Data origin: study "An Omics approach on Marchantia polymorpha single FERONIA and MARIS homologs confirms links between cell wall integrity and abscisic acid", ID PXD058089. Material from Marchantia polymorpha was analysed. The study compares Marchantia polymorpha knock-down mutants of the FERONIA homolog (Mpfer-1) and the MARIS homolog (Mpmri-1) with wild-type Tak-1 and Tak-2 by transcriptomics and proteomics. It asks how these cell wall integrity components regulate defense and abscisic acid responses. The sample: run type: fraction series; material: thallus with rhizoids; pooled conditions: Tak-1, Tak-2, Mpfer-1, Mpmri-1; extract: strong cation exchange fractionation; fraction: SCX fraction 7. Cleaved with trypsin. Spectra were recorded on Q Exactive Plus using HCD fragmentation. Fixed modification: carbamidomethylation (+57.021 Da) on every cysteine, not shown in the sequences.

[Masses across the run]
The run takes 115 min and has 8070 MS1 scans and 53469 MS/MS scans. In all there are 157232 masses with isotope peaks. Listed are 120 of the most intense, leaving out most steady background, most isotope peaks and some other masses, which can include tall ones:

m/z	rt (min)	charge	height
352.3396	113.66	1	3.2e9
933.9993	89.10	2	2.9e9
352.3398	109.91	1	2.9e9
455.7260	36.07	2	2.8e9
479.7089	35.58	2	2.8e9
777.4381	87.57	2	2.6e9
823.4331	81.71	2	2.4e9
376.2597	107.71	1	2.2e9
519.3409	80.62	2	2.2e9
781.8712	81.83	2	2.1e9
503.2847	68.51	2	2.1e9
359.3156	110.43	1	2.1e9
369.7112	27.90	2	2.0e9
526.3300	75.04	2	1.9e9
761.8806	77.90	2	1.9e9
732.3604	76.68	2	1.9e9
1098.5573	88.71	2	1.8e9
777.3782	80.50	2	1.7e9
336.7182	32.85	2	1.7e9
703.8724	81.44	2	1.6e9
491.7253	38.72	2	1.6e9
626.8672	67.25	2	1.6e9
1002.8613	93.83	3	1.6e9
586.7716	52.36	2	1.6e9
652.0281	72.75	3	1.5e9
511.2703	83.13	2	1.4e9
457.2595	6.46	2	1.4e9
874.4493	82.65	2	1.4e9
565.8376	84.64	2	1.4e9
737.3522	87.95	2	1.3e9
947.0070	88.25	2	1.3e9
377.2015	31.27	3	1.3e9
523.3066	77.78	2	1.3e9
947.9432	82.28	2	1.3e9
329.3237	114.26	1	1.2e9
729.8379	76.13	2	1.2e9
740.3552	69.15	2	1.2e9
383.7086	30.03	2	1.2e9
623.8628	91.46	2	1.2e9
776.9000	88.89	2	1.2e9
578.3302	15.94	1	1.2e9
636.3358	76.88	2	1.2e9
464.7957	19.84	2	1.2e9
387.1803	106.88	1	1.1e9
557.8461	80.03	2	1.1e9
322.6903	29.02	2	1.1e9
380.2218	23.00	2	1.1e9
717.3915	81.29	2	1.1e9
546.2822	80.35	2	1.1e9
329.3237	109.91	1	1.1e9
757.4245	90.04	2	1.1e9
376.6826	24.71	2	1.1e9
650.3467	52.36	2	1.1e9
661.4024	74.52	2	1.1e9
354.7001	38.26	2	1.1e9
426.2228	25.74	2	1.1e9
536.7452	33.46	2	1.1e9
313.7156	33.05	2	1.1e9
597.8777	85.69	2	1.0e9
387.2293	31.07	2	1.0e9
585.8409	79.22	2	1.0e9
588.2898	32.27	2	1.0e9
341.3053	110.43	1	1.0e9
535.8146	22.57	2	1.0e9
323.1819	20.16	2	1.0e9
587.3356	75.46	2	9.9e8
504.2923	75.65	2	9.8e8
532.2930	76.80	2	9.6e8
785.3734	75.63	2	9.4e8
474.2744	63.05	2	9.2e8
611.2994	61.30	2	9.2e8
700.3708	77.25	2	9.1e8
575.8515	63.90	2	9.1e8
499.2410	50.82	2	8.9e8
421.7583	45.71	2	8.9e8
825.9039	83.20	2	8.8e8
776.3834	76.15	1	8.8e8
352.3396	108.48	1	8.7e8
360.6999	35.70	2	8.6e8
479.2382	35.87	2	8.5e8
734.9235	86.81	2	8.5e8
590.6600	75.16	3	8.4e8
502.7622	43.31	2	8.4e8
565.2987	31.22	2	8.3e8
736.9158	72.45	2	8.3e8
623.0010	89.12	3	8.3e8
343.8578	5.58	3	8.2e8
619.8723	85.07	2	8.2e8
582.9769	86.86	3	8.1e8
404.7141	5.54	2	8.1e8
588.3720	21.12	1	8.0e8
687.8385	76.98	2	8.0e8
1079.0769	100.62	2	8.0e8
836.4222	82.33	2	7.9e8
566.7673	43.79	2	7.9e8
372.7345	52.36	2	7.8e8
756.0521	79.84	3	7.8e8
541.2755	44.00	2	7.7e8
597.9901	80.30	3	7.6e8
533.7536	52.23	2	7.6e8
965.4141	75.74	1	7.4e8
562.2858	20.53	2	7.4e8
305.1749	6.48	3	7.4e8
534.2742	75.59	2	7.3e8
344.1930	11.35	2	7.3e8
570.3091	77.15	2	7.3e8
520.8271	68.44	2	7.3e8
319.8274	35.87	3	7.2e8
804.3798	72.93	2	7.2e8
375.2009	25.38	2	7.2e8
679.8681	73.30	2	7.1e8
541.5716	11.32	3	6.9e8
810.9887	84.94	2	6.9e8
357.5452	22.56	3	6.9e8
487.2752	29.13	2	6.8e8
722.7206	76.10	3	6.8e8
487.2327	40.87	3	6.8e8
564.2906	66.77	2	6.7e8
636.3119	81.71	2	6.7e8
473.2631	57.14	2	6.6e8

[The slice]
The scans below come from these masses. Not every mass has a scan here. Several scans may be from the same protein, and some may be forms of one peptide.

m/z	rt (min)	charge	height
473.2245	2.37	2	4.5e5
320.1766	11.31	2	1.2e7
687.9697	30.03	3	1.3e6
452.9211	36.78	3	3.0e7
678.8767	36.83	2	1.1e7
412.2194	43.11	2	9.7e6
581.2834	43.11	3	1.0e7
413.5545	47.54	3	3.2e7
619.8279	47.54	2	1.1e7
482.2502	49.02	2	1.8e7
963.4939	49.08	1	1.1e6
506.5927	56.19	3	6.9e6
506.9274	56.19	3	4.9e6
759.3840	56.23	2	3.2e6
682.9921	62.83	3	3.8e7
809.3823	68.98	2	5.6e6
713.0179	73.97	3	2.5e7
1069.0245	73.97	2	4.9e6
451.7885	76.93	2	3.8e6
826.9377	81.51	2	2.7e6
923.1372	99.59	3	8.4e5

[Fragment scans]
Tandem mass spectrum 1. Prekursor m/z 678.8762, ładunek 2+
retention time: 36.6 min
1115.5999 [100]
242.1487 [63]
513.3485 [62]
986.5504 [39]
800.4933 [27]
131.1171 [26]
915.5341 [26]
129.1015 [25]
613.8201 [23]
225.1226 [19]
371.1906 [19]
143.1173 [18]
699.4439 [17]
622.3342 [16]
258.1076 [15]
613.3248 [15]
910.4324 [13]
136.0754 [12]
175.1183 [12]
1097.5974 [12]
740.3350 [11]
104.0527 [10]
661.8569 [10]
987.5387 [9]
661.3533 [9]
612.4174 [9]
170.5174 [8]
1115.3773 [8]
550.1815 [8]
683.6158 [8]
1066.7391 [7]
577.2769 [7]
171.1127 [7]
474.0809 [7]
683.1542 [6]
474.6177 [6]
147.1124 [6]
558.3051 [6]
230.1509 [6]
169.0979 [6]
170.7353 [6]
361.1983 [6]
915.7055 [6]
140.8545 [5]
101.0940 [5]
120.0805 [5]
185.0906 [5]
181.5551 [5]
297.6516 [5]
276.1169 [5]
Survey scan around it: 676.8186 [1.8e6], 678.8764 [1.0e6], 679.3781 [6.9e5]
Peak identities:
y(1) 147.1124
y(4) 513.3485
y(5) 612.4174
y(6) 699.4439
y(7) 800.4933
y(8) 915.5341
y(9) 986.5504
y(10) 1115.5999
y(10)²⁺ 558.3051
y(11)²⁺ 622.3342
b(2) 242.1487
b(3) 371.1906
y(1)-H2O 129.1015
y(10)-H2O 1097.5974
y(11)-H2O²⁺ 613.3248
y(11)-NH3²⁺ 613.8201
b(2)-NH3 225.1226
internal QE 258.1076
Candidate peptides:
1. IQEADTSVPLRK: near certain, 99%
Protein: Prolyl endopeptidase (AXG93_1175s1110, A0A176VP96)

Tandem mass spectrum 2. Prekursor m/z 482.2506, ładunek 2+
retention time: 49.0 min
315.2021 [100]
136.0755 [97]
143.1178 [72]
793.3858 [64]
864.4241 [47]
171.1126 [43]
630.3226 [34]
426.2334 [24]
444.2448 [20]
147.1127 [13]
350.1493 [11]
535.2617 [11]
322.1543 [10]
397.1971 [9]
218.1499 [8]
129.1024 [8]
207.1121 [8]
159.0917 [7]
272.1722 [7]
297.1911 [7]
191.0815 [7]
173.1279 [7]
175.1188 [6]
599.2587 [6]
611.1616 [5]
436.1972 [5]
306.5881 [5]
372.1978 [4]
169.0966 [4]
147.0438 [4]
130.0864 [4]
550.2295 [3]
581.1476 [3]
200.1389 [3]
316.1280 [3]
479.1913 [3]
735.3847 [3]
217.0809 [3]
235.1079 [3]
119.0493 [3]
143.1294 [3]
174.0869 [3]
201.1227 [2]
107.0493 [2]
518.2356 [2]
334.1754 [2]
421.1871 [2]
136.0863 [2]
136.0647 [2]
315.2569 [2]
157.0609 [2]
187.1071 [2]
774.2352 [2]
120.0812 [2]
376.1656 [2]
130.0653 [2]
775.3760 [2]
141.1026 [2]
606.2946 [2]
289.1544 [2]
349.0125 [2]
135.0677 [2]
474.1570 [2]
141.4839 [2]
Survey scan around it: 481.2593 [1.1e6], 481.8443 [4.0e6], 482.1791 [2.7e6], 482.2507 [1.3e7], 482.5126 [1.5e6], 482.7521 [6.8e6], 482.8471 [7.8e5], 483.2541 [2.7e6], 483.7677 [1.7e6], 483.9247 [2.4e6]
Peak identities:
y(1) 147.1127
y(2) 218.1499
y(3) 315.2021
y(4) 444.2448
y(5) 630.3226
y(6) 793.3858
y(6)²⁺ 397.1971
y(7) 864.4241
b(2) 171.1126
b(3) 334.1754
y(1)-H2O 129.1024
y(1)-NH3 130.0864
y(2)-H2O 200.1389
y(2)-NH3 201.1227
y(3)-H2O 297.1911
y(4)-H2O 426.2334
y(6)-H2O 775.3760
a(2) 143.1178
internal PA-CO 141.1026
internal PA 169.0966
internal AY-CO 207.1121
internal AY 235.1079
internal WE 316.1280
internal YW-CO 322.1543
internal YW 350.1493
internal AYW 421.1871
internal YWE 479.1913
internal AYWE 550.2295
immonium Y 136.0755
immonium W 159.0917
Candidate peptides:
1. VAYWEPAK: near certain, 99%
Protein: Prolyl endopeptidase (AXG93_1175s1110, A0A176VP96)

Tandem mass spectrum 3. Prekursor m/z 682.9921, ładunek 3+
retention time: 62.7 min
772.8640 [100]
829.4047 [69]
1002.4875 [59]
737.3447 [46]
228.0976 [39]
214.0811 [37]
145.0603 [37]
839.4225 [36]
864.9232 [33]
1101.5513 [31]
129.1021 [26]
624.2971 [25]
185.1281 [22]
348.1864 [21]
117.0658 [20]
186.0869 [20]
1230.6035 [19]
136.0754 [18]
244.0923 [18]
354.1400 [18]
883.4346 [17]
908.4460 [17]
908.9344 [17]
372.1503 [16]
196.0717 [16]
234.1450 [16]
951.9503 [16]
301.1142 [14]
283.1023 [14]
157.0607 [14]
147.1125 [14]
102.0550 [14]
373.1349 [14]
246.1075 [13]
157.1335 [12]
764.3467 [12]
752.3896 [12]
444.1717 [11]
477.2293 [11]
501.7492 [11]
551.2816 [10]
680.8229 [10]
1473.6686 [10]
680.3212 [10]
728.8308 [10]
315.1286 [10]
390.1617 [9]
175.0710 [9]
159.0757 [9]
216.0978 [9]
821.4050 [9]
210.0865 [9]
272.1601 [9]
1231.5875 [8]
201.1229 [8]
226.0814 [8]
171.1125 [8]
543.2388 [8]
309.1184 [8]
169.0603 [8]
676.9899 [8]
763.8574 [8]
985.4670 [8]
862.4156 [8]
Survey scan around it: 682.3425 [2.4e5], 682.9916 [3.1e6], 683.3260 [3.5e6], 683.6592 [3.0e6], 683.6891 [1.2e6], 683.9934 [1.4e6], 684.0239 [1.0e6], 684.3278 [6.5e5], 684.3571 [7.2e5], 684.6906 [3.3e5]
Peak identities:
y(1) 147.1125
y(2) 234.1450
y(3) 348.1864
y(4) 477.2293
y(5) 624.2971
y(6) 752.3896
y(7) 839.4225
y(8) 1002.4875
y(8)²⁺ 501.7492
y(9) 1101.5513
y(9)²⁺ 551.2816
y(10) 1230.6035
y(11)²⁺ 680.3212
y(12)²⁺ 737.3447
y(13)²⁺ 772.8640
y(14)²⁺ 829.4047
y(15)²⁺ 864.9232
y(16)²⁺ 908.4460
y(17)²⁺ 951.9503
b(2) 145.0603
b(5) 390.1617
y(1)-H2O 129.1021
y(8)-NH3 985.4670
y(12)-NH3²⁺ 728.8308
y(13)-H2O²⁺ 763.8574
y(13)-NH3²⁺ 764.3467
b(3)-H2O 214.0811
b(4)-H2O 301.1142
b(5)-H2O 372.1503
a(2) 117.0658
p-H2O³⁺ 676.9899
internal SS-H2O 157.0607
internal AL-CO 157.1335
internal SA 159.0757
internal SS 175.0710
internal AL 185.1281
internal AN 186.0869
internal NE-CO 216.0978
internal NE-H2O 226.0814
internal SSA-H2O 228.0976
internal NE 244.0923
internal SSA 246.1075
internal SAL 272.1601
internal ANE 315.1286
internal NEE 373.1349
internal ANEE 444.1717
immonium E 102.0550
immonium Y 136.0754
y(11)²⁺ 13C 680.8229
Candidate peptides:
1. GSSSALANEEVYSKFENSK: near certain, 99%
Protein: Serine hydroxymethyltransferase (AXG93_3384s1220, A0A176WEH5)

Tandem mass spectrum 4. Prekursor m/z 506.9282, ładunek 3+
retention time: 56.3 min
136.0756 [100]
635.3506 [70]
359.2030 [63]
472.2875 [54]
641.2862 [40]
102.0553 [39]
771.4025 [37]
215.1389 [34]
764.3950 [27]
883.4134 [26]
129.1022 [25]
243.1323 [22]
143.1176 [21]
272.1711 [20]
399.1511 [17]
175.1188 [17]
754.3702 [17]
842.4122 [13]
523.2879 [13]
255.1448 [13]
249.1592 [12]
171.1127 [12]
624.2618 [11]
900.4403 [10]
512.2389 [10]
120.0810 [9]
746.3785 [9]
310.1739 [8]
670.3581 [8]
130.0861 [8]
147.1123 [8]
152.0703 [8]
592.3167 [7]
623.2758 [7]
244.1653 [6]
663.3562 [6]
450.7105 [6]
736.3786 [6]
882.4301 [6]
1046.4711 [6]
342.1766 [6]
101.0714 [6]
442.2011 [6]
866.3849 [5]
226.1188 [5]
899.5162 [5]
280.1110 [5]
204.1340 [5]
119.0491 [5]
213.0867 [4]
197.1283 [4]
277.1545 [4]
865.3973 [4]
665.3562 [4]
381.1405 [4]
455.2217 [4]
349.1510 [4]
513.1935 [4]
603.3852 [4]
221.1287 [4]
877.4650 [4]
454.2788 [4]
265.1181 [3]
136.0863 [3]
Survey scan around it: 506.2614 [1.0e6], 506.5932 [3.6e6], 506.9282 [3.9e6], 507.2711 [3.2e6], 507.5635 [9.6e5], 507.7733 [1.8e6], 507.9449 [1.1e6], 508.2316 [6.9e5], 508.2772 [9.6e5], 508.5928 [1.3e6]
Peak identities:
y(1) 175.1188
y(2) 272.1711
y(3) 359.2030
y(4) 472.2875
y(5) 635.3506
y(6) 764.3950
y(7) 877.4650
b(4) 455.2217
b(5) 512.2389
b(6) 641.2862
b(7) 754.3702
b(8) 883.4134
b(9) 1046.4711
y(2)-NH3 255.1448
y(3)-NH3 342.1766
y(4)-H2O 454.2788
y(6)-H2O 746.3785
b(2)-NH3 226.1188
b(6)-H2O 623.2758
b(6)-NH3 624.2618
b(8)-H2O 865.3973
b(8)-NH3 866.3849
internal PD 213.0867
internal EL-CO 215.1389
internal EL 243.1323
internal YL-CO 249.1592
internal YL 277.1545
internal PDGE 399.1511
immonium E 102.0553
immonium Y 136.0756
Candidate peptides:
1. KNPDGELEYLSPR via the M+1 peak: near certain, 99%
Protein: Prolyl endopeptidase (AXG93_1175s1110, A0A176VP96)

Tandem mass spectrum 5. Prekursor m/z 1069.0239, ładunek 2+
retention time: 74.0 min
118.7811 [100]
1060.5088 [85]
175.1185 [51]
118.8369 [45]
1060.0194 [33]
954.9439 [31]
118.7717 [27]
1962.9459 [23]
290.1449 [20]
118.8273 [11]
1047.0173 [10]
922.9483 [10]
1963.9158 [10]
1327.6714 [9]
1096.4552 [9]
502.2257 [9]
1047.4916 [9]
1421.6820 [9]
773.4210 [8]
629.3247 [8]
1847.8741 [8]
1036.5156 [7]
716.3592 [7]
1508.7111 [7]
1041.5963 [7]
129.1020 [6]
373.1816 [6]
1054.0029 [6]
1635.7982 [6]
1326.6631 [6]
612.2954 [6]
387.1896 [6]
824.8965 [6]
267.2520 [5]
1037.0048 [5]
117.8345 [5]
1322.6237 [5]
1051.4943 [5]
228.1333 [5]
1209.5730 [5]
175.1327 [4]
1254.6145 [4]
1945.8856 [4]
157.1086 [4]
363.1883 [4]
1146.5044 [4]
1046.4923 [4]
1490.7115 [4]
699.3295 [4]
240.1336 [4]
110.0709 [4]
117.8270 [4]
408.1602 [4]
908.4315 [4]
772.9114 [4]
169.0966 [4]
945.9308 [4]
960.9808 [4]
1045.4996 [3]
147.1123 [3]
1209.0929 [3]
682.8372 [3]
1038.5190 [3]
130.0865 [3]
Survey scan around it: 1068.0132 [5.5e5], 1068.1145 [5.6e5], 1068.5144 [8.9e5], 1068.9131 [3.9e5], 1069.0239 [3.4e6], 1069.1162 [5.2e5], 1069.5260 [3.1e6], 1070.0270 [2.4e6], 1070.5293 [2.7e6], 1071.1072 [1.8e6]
Peak identities:
y(1) 175.1185
y(2) 290.1449
y(5) 629.3247
y(6) 716.3592
y(9) 1041.5963
y(14) 1635.7982
b(3) 373.1816
b(4) 502.2257
b(9) 1096.4552
b(11) 1322.6237
b(12) 1421.6820
b(13) 1508.7111
b(16) 1847.8741
b(17) 1962.9459
y(1)-H2O 157.1086
y(5)-NH3 612.2954
y(6)-NH3 699.3295
y(17)-NH3 1963.9158
b(13)-H2O 1490.7115
b(17)-NH3 1945.8856
p-H2O²⁺ 1060.0194
p-NH3²⁺ 1060.5088
Candidate peptides:
1. RSEETYNSELLVSPIEDR: very likely, 90%
Protein: Prolyl endopeptidase (AXG93_1175s1110, A0A176VP96)

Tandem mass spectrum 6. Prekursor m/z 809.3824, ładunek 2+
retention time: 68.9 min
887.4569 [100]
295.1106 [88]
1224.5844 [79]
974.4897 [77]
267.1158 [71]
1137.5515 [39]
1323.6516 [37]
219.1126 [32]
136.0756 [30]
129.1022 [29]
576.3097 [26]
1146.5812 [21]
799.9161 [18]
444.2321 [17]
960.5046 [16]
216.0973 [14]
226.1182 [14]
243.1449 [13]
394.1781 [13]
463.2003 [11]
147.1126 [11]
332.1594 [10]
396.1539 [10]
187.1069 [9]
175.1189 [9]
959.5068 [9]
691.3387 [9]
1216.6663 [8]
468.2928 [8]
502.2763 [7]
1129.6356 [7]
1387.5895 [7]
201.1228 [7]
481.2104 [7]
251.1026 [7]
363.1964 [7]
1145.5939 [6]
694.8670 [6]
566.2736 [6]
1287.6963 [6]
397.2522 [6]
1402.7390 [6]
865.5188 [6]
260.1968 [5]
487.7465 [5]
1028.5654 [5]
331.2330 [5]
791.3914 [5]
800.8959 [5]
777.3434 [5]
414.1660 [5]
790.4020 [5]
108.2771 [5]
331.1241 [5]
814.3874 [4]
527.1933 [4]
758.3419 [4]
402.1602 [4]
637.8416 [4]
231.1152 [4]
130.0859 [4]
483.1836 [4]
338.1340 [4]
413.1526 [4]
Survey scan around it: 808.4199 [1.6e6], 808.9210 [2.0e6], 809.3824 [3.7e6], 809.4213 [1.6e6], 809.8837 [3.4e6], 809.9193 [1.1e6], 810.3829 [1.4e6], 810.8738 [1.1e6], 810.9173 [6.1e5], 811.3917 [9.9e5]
Peak identities:
y(1) 175.1189
y(3) 363.1964
y(5) 576.3097
y(6) 691.3387
y(7) 790.4020
y(8) 887.4569
y(8)²⁺ 444.2321
y(9) 974.4897
y(9)²⁺ 487.7465
y(10) 1137.5515
y(11) 1224.5844
y(12) 1323.6516
b(2) 295.1106
b(3) 394.1781
b(4) 481.2104
b(4)-H2O 463.2003
a(2) 267.1158
internal VS 187.1069
internal VT 201.1228
internal MV 231.1152
internal SY 251.1026
internal SYS 338.1340
immonium Y 136.0756
Candidate peptides:
1. YMVSYSPVDNVTSR: near certain, 99%
Protein: Prolyl endopeptidase (AXG93_1175s1110, A0A176VP96)

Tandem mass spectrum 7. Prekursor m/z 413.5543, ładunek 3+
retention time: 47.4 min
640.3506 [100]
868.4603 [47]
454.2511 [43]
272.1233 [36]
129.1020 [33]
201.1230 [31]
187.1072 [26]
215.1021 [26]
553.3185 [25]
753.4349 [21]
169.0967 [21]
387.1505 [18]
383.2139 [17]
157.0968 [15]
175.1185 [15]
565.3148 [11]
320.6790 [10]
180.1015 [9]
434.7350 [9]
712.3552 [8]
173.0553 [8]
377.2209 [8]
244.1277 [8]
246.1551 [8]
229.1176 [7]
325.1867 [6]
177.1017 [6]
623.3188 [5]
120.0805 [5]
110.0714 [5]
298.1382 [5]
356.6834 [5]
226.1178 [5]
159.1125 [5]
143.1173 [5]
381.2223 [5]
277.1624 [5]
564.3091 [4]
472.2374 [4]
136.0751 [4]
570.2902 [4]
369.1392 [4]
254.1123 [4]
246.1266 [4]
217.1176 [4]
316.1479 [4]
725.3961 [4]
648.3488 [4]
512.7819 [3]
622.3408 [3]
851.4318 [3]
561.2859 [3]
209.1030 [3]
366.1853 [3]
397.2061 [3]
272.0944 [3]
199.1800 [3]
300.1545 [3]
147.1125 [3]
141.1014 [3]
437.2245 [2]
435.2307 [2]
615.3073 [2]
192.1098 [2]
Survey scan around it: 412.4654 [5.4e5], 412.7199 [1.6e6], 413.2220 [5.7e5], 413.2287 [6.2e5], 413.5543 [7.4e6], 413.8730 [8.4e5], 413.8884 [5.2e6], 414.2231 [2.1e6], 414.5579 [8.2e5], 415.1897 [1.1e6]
Peak identities:
y(1) 175.1185
y(2) 246.1551
y(3) 383.2139
y(3)²⁺ 192.1098
y(4) 454.2511
y(5) 553.3185
y(5)²⁺ 277.1624
y(6) 640.3506
y(6)²⁺ 320.6790
y(7) 753.4349
y(7)²⁺ 377.2209
y(8) 868.4603
y(8)²⁺ 434.7350
y(10)²⁺ 512.7819
y(11)²⁺ 570.2902
b(2) 215.1021
b(3) 272.1233
y(3)-NH3 366.1853
y(4)-NH3 437.2245
y(6)-H2O 622.3408
y(6)-NH3 623.3188
y(8)-NH3 851.4318
y(11)-H2O²⁺ 561.2859
b(3)-H2O 254.1123
a(2) 187.1072
a(3) 244.1277
internal GV-CO 129.1020
internal GV 157.0968
internal DG 173.0553
internal IS 201.1230
internal AH 209.1030
internal DI 229.1176
internal DIS-H2O 298.1382
internal DIS 316.1479
internal DGVD 387.1505
immonium H 110.0714
Candidate peptides:
1. VDGVDISVAHAR: near certain, 99%
Protein: Prolyl endopeptidase (AXG93_1175s1110, A0A176VP96)

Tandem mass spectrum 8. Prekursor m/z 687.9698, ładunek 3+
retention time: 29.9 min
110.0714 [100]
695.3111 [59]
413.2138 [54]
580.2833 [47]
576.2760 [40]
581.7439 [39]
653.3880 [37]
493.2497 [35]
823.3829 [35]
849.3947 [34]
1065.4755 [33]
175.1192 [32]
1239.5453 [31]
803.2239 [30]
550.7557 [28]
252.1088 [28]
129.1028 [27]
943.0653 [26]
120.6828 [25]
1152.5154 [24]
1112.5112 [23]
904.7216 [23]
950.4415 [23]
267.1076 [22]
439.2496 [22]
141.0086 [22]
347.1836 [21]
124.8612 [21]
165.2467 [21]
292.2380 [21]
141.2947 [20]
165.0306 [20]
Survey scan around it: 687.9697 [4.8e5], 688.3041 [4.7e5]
Peak identities:
y(3) 413.2138
y(4) 576.2760
y(6) 849.3947
y(7) 950.4415
y(8) 1065.4755
y(9) 1152.5154
y(10) 1239.5453
b(2) 252.1088
b(4) 493.2497
b(5) 580.2833
b(6) 695.3111
b(7) 823.3829
y(1)-H2O 129.1028
b(3)-H2O 347.1836
internal HE 267.1076
immonium H 110.0714
Candidate peptides:
1. HNLQSDQSSDTCIYHEK: near certain, 99%
Protein: Prolyl endopeptidase (AXG93_1175s1110, A0A176VP96)

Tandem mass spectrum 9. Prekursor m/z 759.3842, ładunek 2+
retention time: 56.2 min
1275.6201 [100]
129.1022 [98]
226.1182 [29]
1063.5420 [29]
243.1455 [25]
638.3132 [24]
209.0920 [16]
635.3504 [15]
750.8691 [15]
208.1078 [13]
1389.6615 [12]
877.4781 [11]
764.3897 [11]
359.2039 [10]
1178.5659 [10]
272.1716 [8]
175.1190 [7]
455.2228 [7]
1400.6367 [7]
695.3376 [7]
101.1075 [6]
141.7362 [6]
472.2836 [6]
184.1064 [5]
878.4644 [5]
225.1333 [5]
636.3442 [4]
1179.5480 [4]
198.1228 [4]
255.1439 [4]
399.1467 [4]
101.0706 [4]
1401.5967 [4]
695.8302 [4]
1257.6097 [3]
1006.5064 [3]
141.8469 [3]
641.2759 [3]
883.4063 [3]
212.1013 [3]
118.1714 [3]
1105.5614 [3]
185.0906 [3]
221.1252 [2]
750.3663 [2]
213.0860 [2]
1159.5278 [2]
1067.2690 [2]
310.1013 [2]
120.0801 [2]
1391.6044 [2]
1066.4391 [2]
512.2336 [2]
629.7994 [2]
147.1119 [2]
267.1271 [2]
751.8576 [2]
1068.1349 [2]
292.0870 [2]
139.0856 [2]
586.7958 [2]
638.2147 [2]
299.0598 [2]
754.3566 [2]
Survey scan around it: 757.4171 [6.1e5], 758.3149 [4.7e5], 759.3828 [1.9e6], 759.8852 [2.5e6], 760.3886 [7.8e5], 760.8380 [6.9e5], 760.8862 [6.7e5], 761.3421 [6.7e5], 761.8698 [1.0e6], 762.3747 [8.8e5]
Peak identities:
y(1) 175.1190
y(2) 272.1716
y(3) 359.2039
y(4) 472.2836
y(5) 635.3504
y(6) 764.3897
y(7) 877.4781
y(9) 1063.5420
y(10) 1178.5659
y(11) 1275.6201
y(11)²⁺ 638.3132
y(12) 1389.6615
y(12)²⁺ 695.3376
b(2) 243.1455
b(4) 455.2228
b(8) 883.4063
y(2)-NH3 255.1439
y(11)-H2O 1257.6097
y(11)-NH3²⁺ 629.7994
b(2)-H2O 225.1333
b(2)-NH3 226.1182
a(1) 101.1075
p-NH3²⁺ 750.8691
internal NP-CO 184.1064
internal SP 185.0906
internal NP 212.1013
internal PD 213.0860
internal PDGEL 512.2336
internal PDGELE 641.2759
Candidate peptides:
1. KNPDGELEYLSPR: near certain, 99%
Protein: Prolyl endopeptidase (AXG93_1175s1110, A0A176VP96)

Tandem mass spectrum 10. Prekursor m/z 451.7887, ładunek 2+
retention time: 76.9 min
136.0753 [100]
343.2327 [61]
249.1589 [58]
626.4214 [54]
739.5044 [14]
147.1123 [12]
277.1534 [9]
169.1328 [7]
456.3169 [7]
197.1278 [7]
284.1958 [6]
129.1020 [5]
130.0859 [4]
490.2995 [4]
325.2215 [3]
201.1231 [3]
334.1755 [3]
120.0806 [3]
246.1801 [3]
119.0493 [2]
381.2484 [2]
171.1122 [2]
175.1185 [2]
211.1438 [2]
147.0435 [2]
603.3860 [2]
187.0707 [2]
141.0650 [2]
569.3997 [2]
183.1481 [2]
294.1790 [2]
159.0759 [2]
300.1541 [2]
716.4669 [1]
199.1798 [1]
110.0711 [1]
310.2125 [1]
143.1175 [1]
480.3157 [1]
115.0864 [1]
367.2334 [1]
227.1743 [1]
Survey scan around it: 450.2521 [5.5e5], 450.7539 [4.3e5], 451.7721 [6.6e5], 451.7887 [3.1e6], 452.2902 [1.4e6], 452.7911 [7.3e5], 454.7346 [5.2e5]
Peak identities:
y(1) 147.1123
y(2) 246.1801
y(3) 343.2327
y(4) 456.3169
y(5) 569.3997
y(6) 626.4214
y(7) 739.5044
b(2) 277.1534
b(3) 334.1755
y(1)-H2O 129.1020
y(1)-NH3 130.0859
y(3)-H2O 325.2215
a(2) 249.1589
internal LG-CO 143.1175
internal PV-CO 169.1328
internal LG 171.1122
internal LP-CO 183.1481
internal PV 197.1278
internal LL-CO 199.1798
internal LP 211.1438
internal LL 227.1743
internal LGL 284.1958
internal LPV 310.2125
internal GLLP 381.2484
immonium Y 136.0753
Candidate peptides:
1. YLGLLPVK: near certain, 99%
Protein: Prolyl endopeptidase (AXG93_1175s1110, A0A176VP96)

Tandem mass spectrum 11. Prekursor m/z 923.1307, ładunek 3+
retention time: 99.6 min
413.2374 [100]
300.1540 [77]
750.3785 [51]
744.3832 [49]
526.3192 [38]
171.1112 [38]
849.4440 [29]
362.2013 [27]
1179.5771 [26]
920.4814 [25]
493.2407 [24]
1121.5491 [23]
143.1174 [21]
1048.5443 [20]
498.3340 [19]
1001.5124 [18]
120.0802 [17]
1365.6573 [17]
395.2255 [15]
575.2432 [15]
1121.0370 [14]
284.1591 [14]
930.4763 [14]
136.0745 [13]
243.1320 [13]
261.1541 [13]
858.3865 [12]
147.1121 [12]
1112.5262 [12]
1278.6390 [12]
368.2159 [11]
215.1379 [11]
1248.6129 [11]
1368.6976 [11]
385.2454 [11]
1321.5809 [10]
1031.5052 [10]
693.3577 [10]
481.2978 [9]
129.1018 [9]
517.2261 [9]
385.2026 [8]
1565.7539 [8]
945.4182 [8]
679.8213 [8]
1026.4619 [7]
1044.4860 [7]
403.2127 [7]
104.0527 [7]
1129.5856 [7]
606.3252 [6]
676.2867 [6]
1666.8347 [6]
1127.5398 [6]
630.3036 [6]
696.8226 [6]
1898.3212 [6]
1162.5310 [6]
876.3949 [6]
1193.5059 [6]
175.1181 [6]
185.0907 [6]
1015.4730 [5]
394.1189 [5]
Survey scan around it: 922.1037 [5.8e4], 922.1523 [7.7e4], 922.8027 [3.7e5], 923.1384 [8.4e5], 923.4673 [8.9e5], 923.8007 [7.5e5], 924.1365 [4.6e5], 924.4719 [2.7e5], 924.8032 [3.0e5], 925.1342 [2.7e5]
Peak identities:
y(1) 147.1121
y(2) 261.1541
y(3) 362.2013
y(4) 493.2407
y(5) 606.3252
y(6) 693.3577
y(7) 750.3785
y(8) 849.4440
y(9) 920.4814
y(10) 1048.5443
y(11) 1179.5771
y(12) 1278.6390
y(16) 1666.8347
b(2) 171.1112
b(3) 300.1540
b(4) 413.2374
b(5) 526.3192
y(1)-H2O 129.1018
y(10)-NH3 1031.5052
y(21)-H2O²⁺ 1112.5262
b(4)-H2O 395.2255
a(2) 143.1174
a(4) 385.2454
internal PS 185.0907
internal LE-CO 215.1379
internal LE 243.1320
immonium M 104.0527
immonium F 120.0802
Candidate peptides:
1. GLELIPSEN(deam)FTSLSVMQAVGSIMTNK: likely, 70%
2. GLELIPSENFTSLSVMQAVGSIMTNK via the M+1 peak: long shot, 20%
Protein: Serine hydroxymethyltransferase (AXG93_3384s1220, A0A176WEH5)

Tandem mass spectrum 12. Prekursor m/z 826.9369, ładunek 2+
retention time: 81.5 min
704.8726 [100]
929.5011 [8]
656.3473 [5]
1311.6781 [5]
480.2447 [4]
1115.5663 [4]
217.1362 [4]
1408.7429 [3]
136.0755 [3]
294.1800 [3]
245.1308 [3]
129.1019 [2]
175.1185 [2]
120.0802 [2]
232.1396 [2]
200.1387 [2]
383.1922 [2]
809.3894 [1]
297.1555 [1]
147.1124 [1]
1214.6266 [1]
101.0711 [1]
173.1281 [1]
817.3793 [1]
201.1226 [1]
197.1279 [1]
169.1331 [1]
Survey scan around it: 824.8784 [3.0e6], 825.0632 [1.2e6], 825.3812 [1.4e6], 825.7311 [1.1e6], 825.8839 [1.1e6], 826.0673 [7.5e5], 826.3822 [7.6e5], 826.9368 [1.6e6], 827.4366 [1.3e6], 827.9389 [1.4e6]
Peak identities:
y(1) 175.1185
y(2) 232.1396
y(9) 929.5011
y(11) 1115.5663
y(12) 1214.6266
y(13) 1311.6781
y(13)²⁺ 656.3473
y(14) 1408.7429
y(14)²⁺ 704.8726
b(2) 245.1308
a(2) 217.1362
internal PV-CO 169.1331
internal SL-CO 173.1281
internal PV 197.1279
internal SL 201.1226
internal PPV 294.1800
internal PVGE 383.1922
internal PPVGE 480.2447
Candidate peptides:
1. MLPPVGEPITSLGEGR: very likely, 90%
Protein: Prolyl endopeptidase (AXG93_1175s1110, A0A176VP96)

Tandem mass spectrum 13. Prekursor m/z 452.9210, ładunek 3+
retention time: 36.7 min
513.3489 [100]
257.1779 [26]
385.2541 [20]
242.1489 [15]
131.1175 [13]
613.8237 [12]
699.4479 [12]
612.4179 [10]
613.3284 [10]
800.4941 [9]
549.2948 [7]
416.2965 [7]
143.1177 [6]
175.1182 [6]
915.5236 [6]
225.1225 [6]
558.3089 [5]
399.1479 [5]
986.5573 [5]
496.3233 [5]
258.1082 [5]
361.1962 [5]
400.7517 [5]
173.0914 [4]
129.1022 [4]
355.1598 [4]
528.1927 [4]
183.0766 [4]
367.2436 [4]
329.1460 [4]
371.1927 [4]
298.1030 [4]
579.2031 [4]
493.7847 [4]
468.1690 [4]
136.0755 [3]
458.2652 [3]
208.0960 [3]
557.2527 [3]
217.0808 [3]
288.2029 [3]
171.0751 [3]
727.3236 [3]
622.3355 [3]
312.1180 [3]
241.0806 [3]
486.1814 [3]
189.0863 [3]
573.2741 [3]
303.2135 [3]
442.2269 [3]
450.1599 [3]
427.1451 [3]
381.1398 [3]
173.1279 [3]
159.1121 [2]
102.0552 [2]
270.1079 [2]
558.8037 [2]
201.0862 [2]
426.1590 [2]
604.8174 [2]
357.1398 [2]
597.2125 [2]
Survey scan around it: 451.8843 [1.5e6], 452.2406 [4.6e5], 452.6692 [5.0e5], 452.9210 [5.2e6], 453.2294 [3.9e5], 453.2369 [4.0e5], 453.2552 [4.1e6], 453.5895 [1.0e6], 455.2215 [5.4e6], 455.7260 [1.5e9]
Same neutral mass as scan 1, at another charge and at about the same time. The peaks in common include that scan's y(4), y(5), y(6), y(7), y(8), y(9), y(10)²⁺ and y(11)²⁺.
Peak identities:
y(2) 303.2135
y(3) 416.2965
y(4) 513.3489
y(4)²⁺ 257.1779
y(5) 612.4179
y(6) 699.4479
y(7) 800.4941
y(7)²⁺ 400.7517
y(8) 915.5236
y(8)²⁺ 458.2652
y(9) 986.5573
y(9)²⁺ 493.7847
y(10)²⁺ 558.3089
y(11)²⁺ 622.3355
b(2) 242.1489
b(3) 371.1927
b(4) 442.2269
b(5) 557.2527
y(1)-H2O 129.1022
y(4)-NH3 496.3233
y(10)-H2O²⁺ 549.2948
y(11)-H2O²⁺ 613.3284
y(11)-NH3²⁺ 613.8237
b(2)-NH3 225.1225
b(7)-H2O 727.3236
internal TS-H2O 171.0751
internal EA-CO 173.0914
internal EA-H2O 183.0766
internal TS 189.0863
internal EA 201.0862
internal DT 217.0808
internal QE 258.1082
internal QEA 329.1460
internal PLR 367.2436
immonium E 102.0552
Candidate peptides:
1. IQEADTSVPLRK: near certain, 99%
Protein: Prolyl endopeptidase (AXG93_1175s1110, A0A176VP96)

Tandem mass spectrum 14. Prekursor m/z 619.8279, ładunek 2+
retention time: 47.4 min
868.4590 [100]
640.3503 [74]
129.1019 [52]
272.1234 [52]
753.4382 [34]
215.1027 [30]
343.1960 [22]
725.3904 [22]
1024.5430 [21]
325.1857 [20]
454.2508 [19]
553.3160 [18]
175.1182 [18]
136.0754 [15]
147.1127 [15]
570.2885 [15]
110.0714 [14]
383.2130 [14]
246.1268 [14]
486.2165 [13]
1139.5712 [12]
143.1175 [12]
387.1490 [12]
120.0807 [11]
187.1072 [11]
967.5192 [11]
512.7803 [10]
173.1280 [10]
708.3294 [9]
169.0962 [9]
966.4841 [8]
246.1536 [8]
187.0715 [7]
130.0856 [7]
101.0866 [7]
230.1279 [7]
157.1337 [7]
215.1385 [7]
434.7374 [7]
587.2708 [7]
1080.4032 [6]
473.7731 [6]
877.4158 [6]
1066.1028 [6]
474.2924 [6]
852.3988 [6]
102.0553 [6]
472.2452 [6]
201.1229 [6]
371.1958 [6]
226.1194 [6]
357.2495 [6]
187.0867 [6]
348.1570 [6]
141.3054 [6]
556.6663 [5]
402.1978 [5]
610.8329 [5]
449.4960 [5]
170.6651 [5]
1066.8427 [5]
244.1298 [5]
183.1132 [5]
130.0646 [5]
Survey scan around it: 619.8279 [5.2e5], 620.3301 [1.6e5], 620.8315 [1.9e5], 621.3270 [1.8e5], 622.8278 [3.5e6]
The same neutral mass as scan 7, in a different charge state and at about the same time. Recurring here: scan 7's y(4), y(5), y(6), y(7), y(8), y(8)²⁺, y(10)²⁺ and y(11)²⁺.
Peak identities:
y(1) 175.1182
y(2) 246.1536
y(3) 383.2130
y(4) 454.2508
y(5) 553.3160
y(6) 640.3503
y(7) 753.4382
y(8) 868.4590
y(8)²⁺ 434.7374
y(9) 967.5192
y(10) 1024.5430
y(10)²⁺ 512.7803
y(11) 1139.5712
y(11)²⁺ 570.2885
b(2) 215.1027
b(3) 272.1234
b(4) 371.1958
b(5) 486.2165
a(2) 187.1072
a(3) 244.1298
a(4) 343.1960
p-H2O²⁺ 610.8329
internal IS-CO 173.1280
internal IS-H2O 183.1132
internal IS 201.1229
internal DGVD 387.1490
immonium H 110.0714
Candidate peptides:
1. VDGVDISVAHAR: near certain, 99%
Protein: Prolyl endopeptidase (AXG93_1175s1110, A0A176VP96)

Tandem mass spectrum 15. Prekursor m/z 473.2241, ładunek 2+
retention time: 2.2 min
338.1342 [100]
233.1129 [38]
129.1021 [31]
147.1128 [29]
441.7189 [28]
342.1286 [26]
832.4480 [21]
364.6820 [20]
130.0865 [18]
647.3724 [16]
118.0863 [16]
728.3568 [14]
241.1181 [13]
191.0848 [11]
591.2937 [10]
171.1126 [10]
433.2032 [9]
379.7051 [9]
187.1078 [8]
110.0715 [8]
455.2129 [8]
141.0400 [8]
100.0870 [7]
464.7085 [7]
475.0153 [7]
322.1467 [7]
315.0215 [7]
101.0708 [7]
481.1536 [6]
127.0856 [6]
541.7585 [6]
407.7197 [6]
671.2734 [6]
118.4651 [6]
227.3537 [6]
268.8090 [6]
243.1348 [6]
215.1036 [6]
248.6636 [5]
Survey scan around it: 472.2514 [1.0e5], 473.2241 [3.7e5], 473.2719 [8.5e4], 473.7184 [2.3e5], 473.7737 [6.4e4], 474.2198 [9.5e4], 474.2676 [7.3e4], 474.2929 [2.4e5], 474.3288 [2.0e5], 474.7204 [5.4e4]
Peak identities: none made
Candidate peptides: unidentified

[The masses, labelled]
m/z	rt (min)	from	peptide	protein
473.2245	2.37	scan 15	no label	-
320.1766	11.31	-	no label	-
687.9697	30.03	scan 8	HNLQSDQSSDTCIYHEK	Prolyl endopeptidase (A0A176VP96)
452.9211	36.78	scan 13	IQEADTSVPLRK	Prolyl endopeptidase (A0A176VP96)
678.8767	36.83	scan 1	IQEADTSVPLRK	Prolyl endopeptidase (A0A176VP96)
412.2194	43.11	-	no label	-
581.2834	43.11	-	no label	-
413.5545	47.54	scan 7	VDGVDISVAHAR	Prolyl endopeptidase (A0A176VP96)
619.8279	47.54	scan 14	VDGVDISVAHAR	Prolyl endopeptidase (A0A176VP96)
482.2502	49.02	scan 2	VAYWEPAK	Prolyl endopeptidase (A0A176VP96)
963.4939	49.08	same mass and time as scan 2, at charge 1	VAYWEPAK	Prolyl endopeptidase (A0A176VP96)
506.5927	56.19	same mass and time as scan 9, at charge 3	KNPDGELEYLSPR	Prolyl endopeptidase (A0A176VP96)
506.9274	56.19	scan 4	KNPDGELEYLSPR via the M+1 peak	Prolyl endopeptidase (A0A176VP96)
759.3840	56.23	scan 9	KNPDGELEYLSPR	Prolyl endopeptidase (A0A176VP96)
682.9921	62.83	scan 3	GSSSALANEEVYSKFENSK	Serine hydroxymethyltransferase (A0A176WEH5)
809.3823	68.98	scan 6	YMVSYSPVDNVTSR	Prolyl endopeptidase (A0A176VP96)
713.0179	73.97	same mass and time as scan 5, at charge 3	RSEETYNSELLVSPIEDR	Prolyl endopeptidase (A0A176VP96)
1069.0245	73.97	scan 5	RSEETYNSELLVSPIEDR	Prolyl endopeptidase (A0A176VP96)
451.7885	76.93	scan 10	YLGLLPVK	Prolyl endopeptidase (A0A176VP96)
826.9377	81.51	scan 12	MLPPVGEPITSLGEGR	Prolyl endopeptidase (A0A176VP96)
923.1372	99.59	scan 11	GLELIPSEN(deam)FTSLSVMQAVGSIMTNK (uncertain)	Serine hydroxymethyltransferase (A0A176WEH5)

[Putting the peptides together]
- Scans 1, 2, 4, 5, 6, 7, 8, 9, 10, 12, 13 and 14: 9 peptides of Prolyl endopeptidase (AXG93_1175s1110, A0A176VP96). These scans cover residues 184-195, 386-402, 437-461, 469-486, 527-542, 783-796, 812-819 and 867-874 of its 874 residues.
- Scans 3 and 11: 2 peptides of Serine hydroxymethyltransferase (AXG93_3384s1220, A0A176WEH5). These scans cover residues 29-47 and 83-108 of its 524 residues.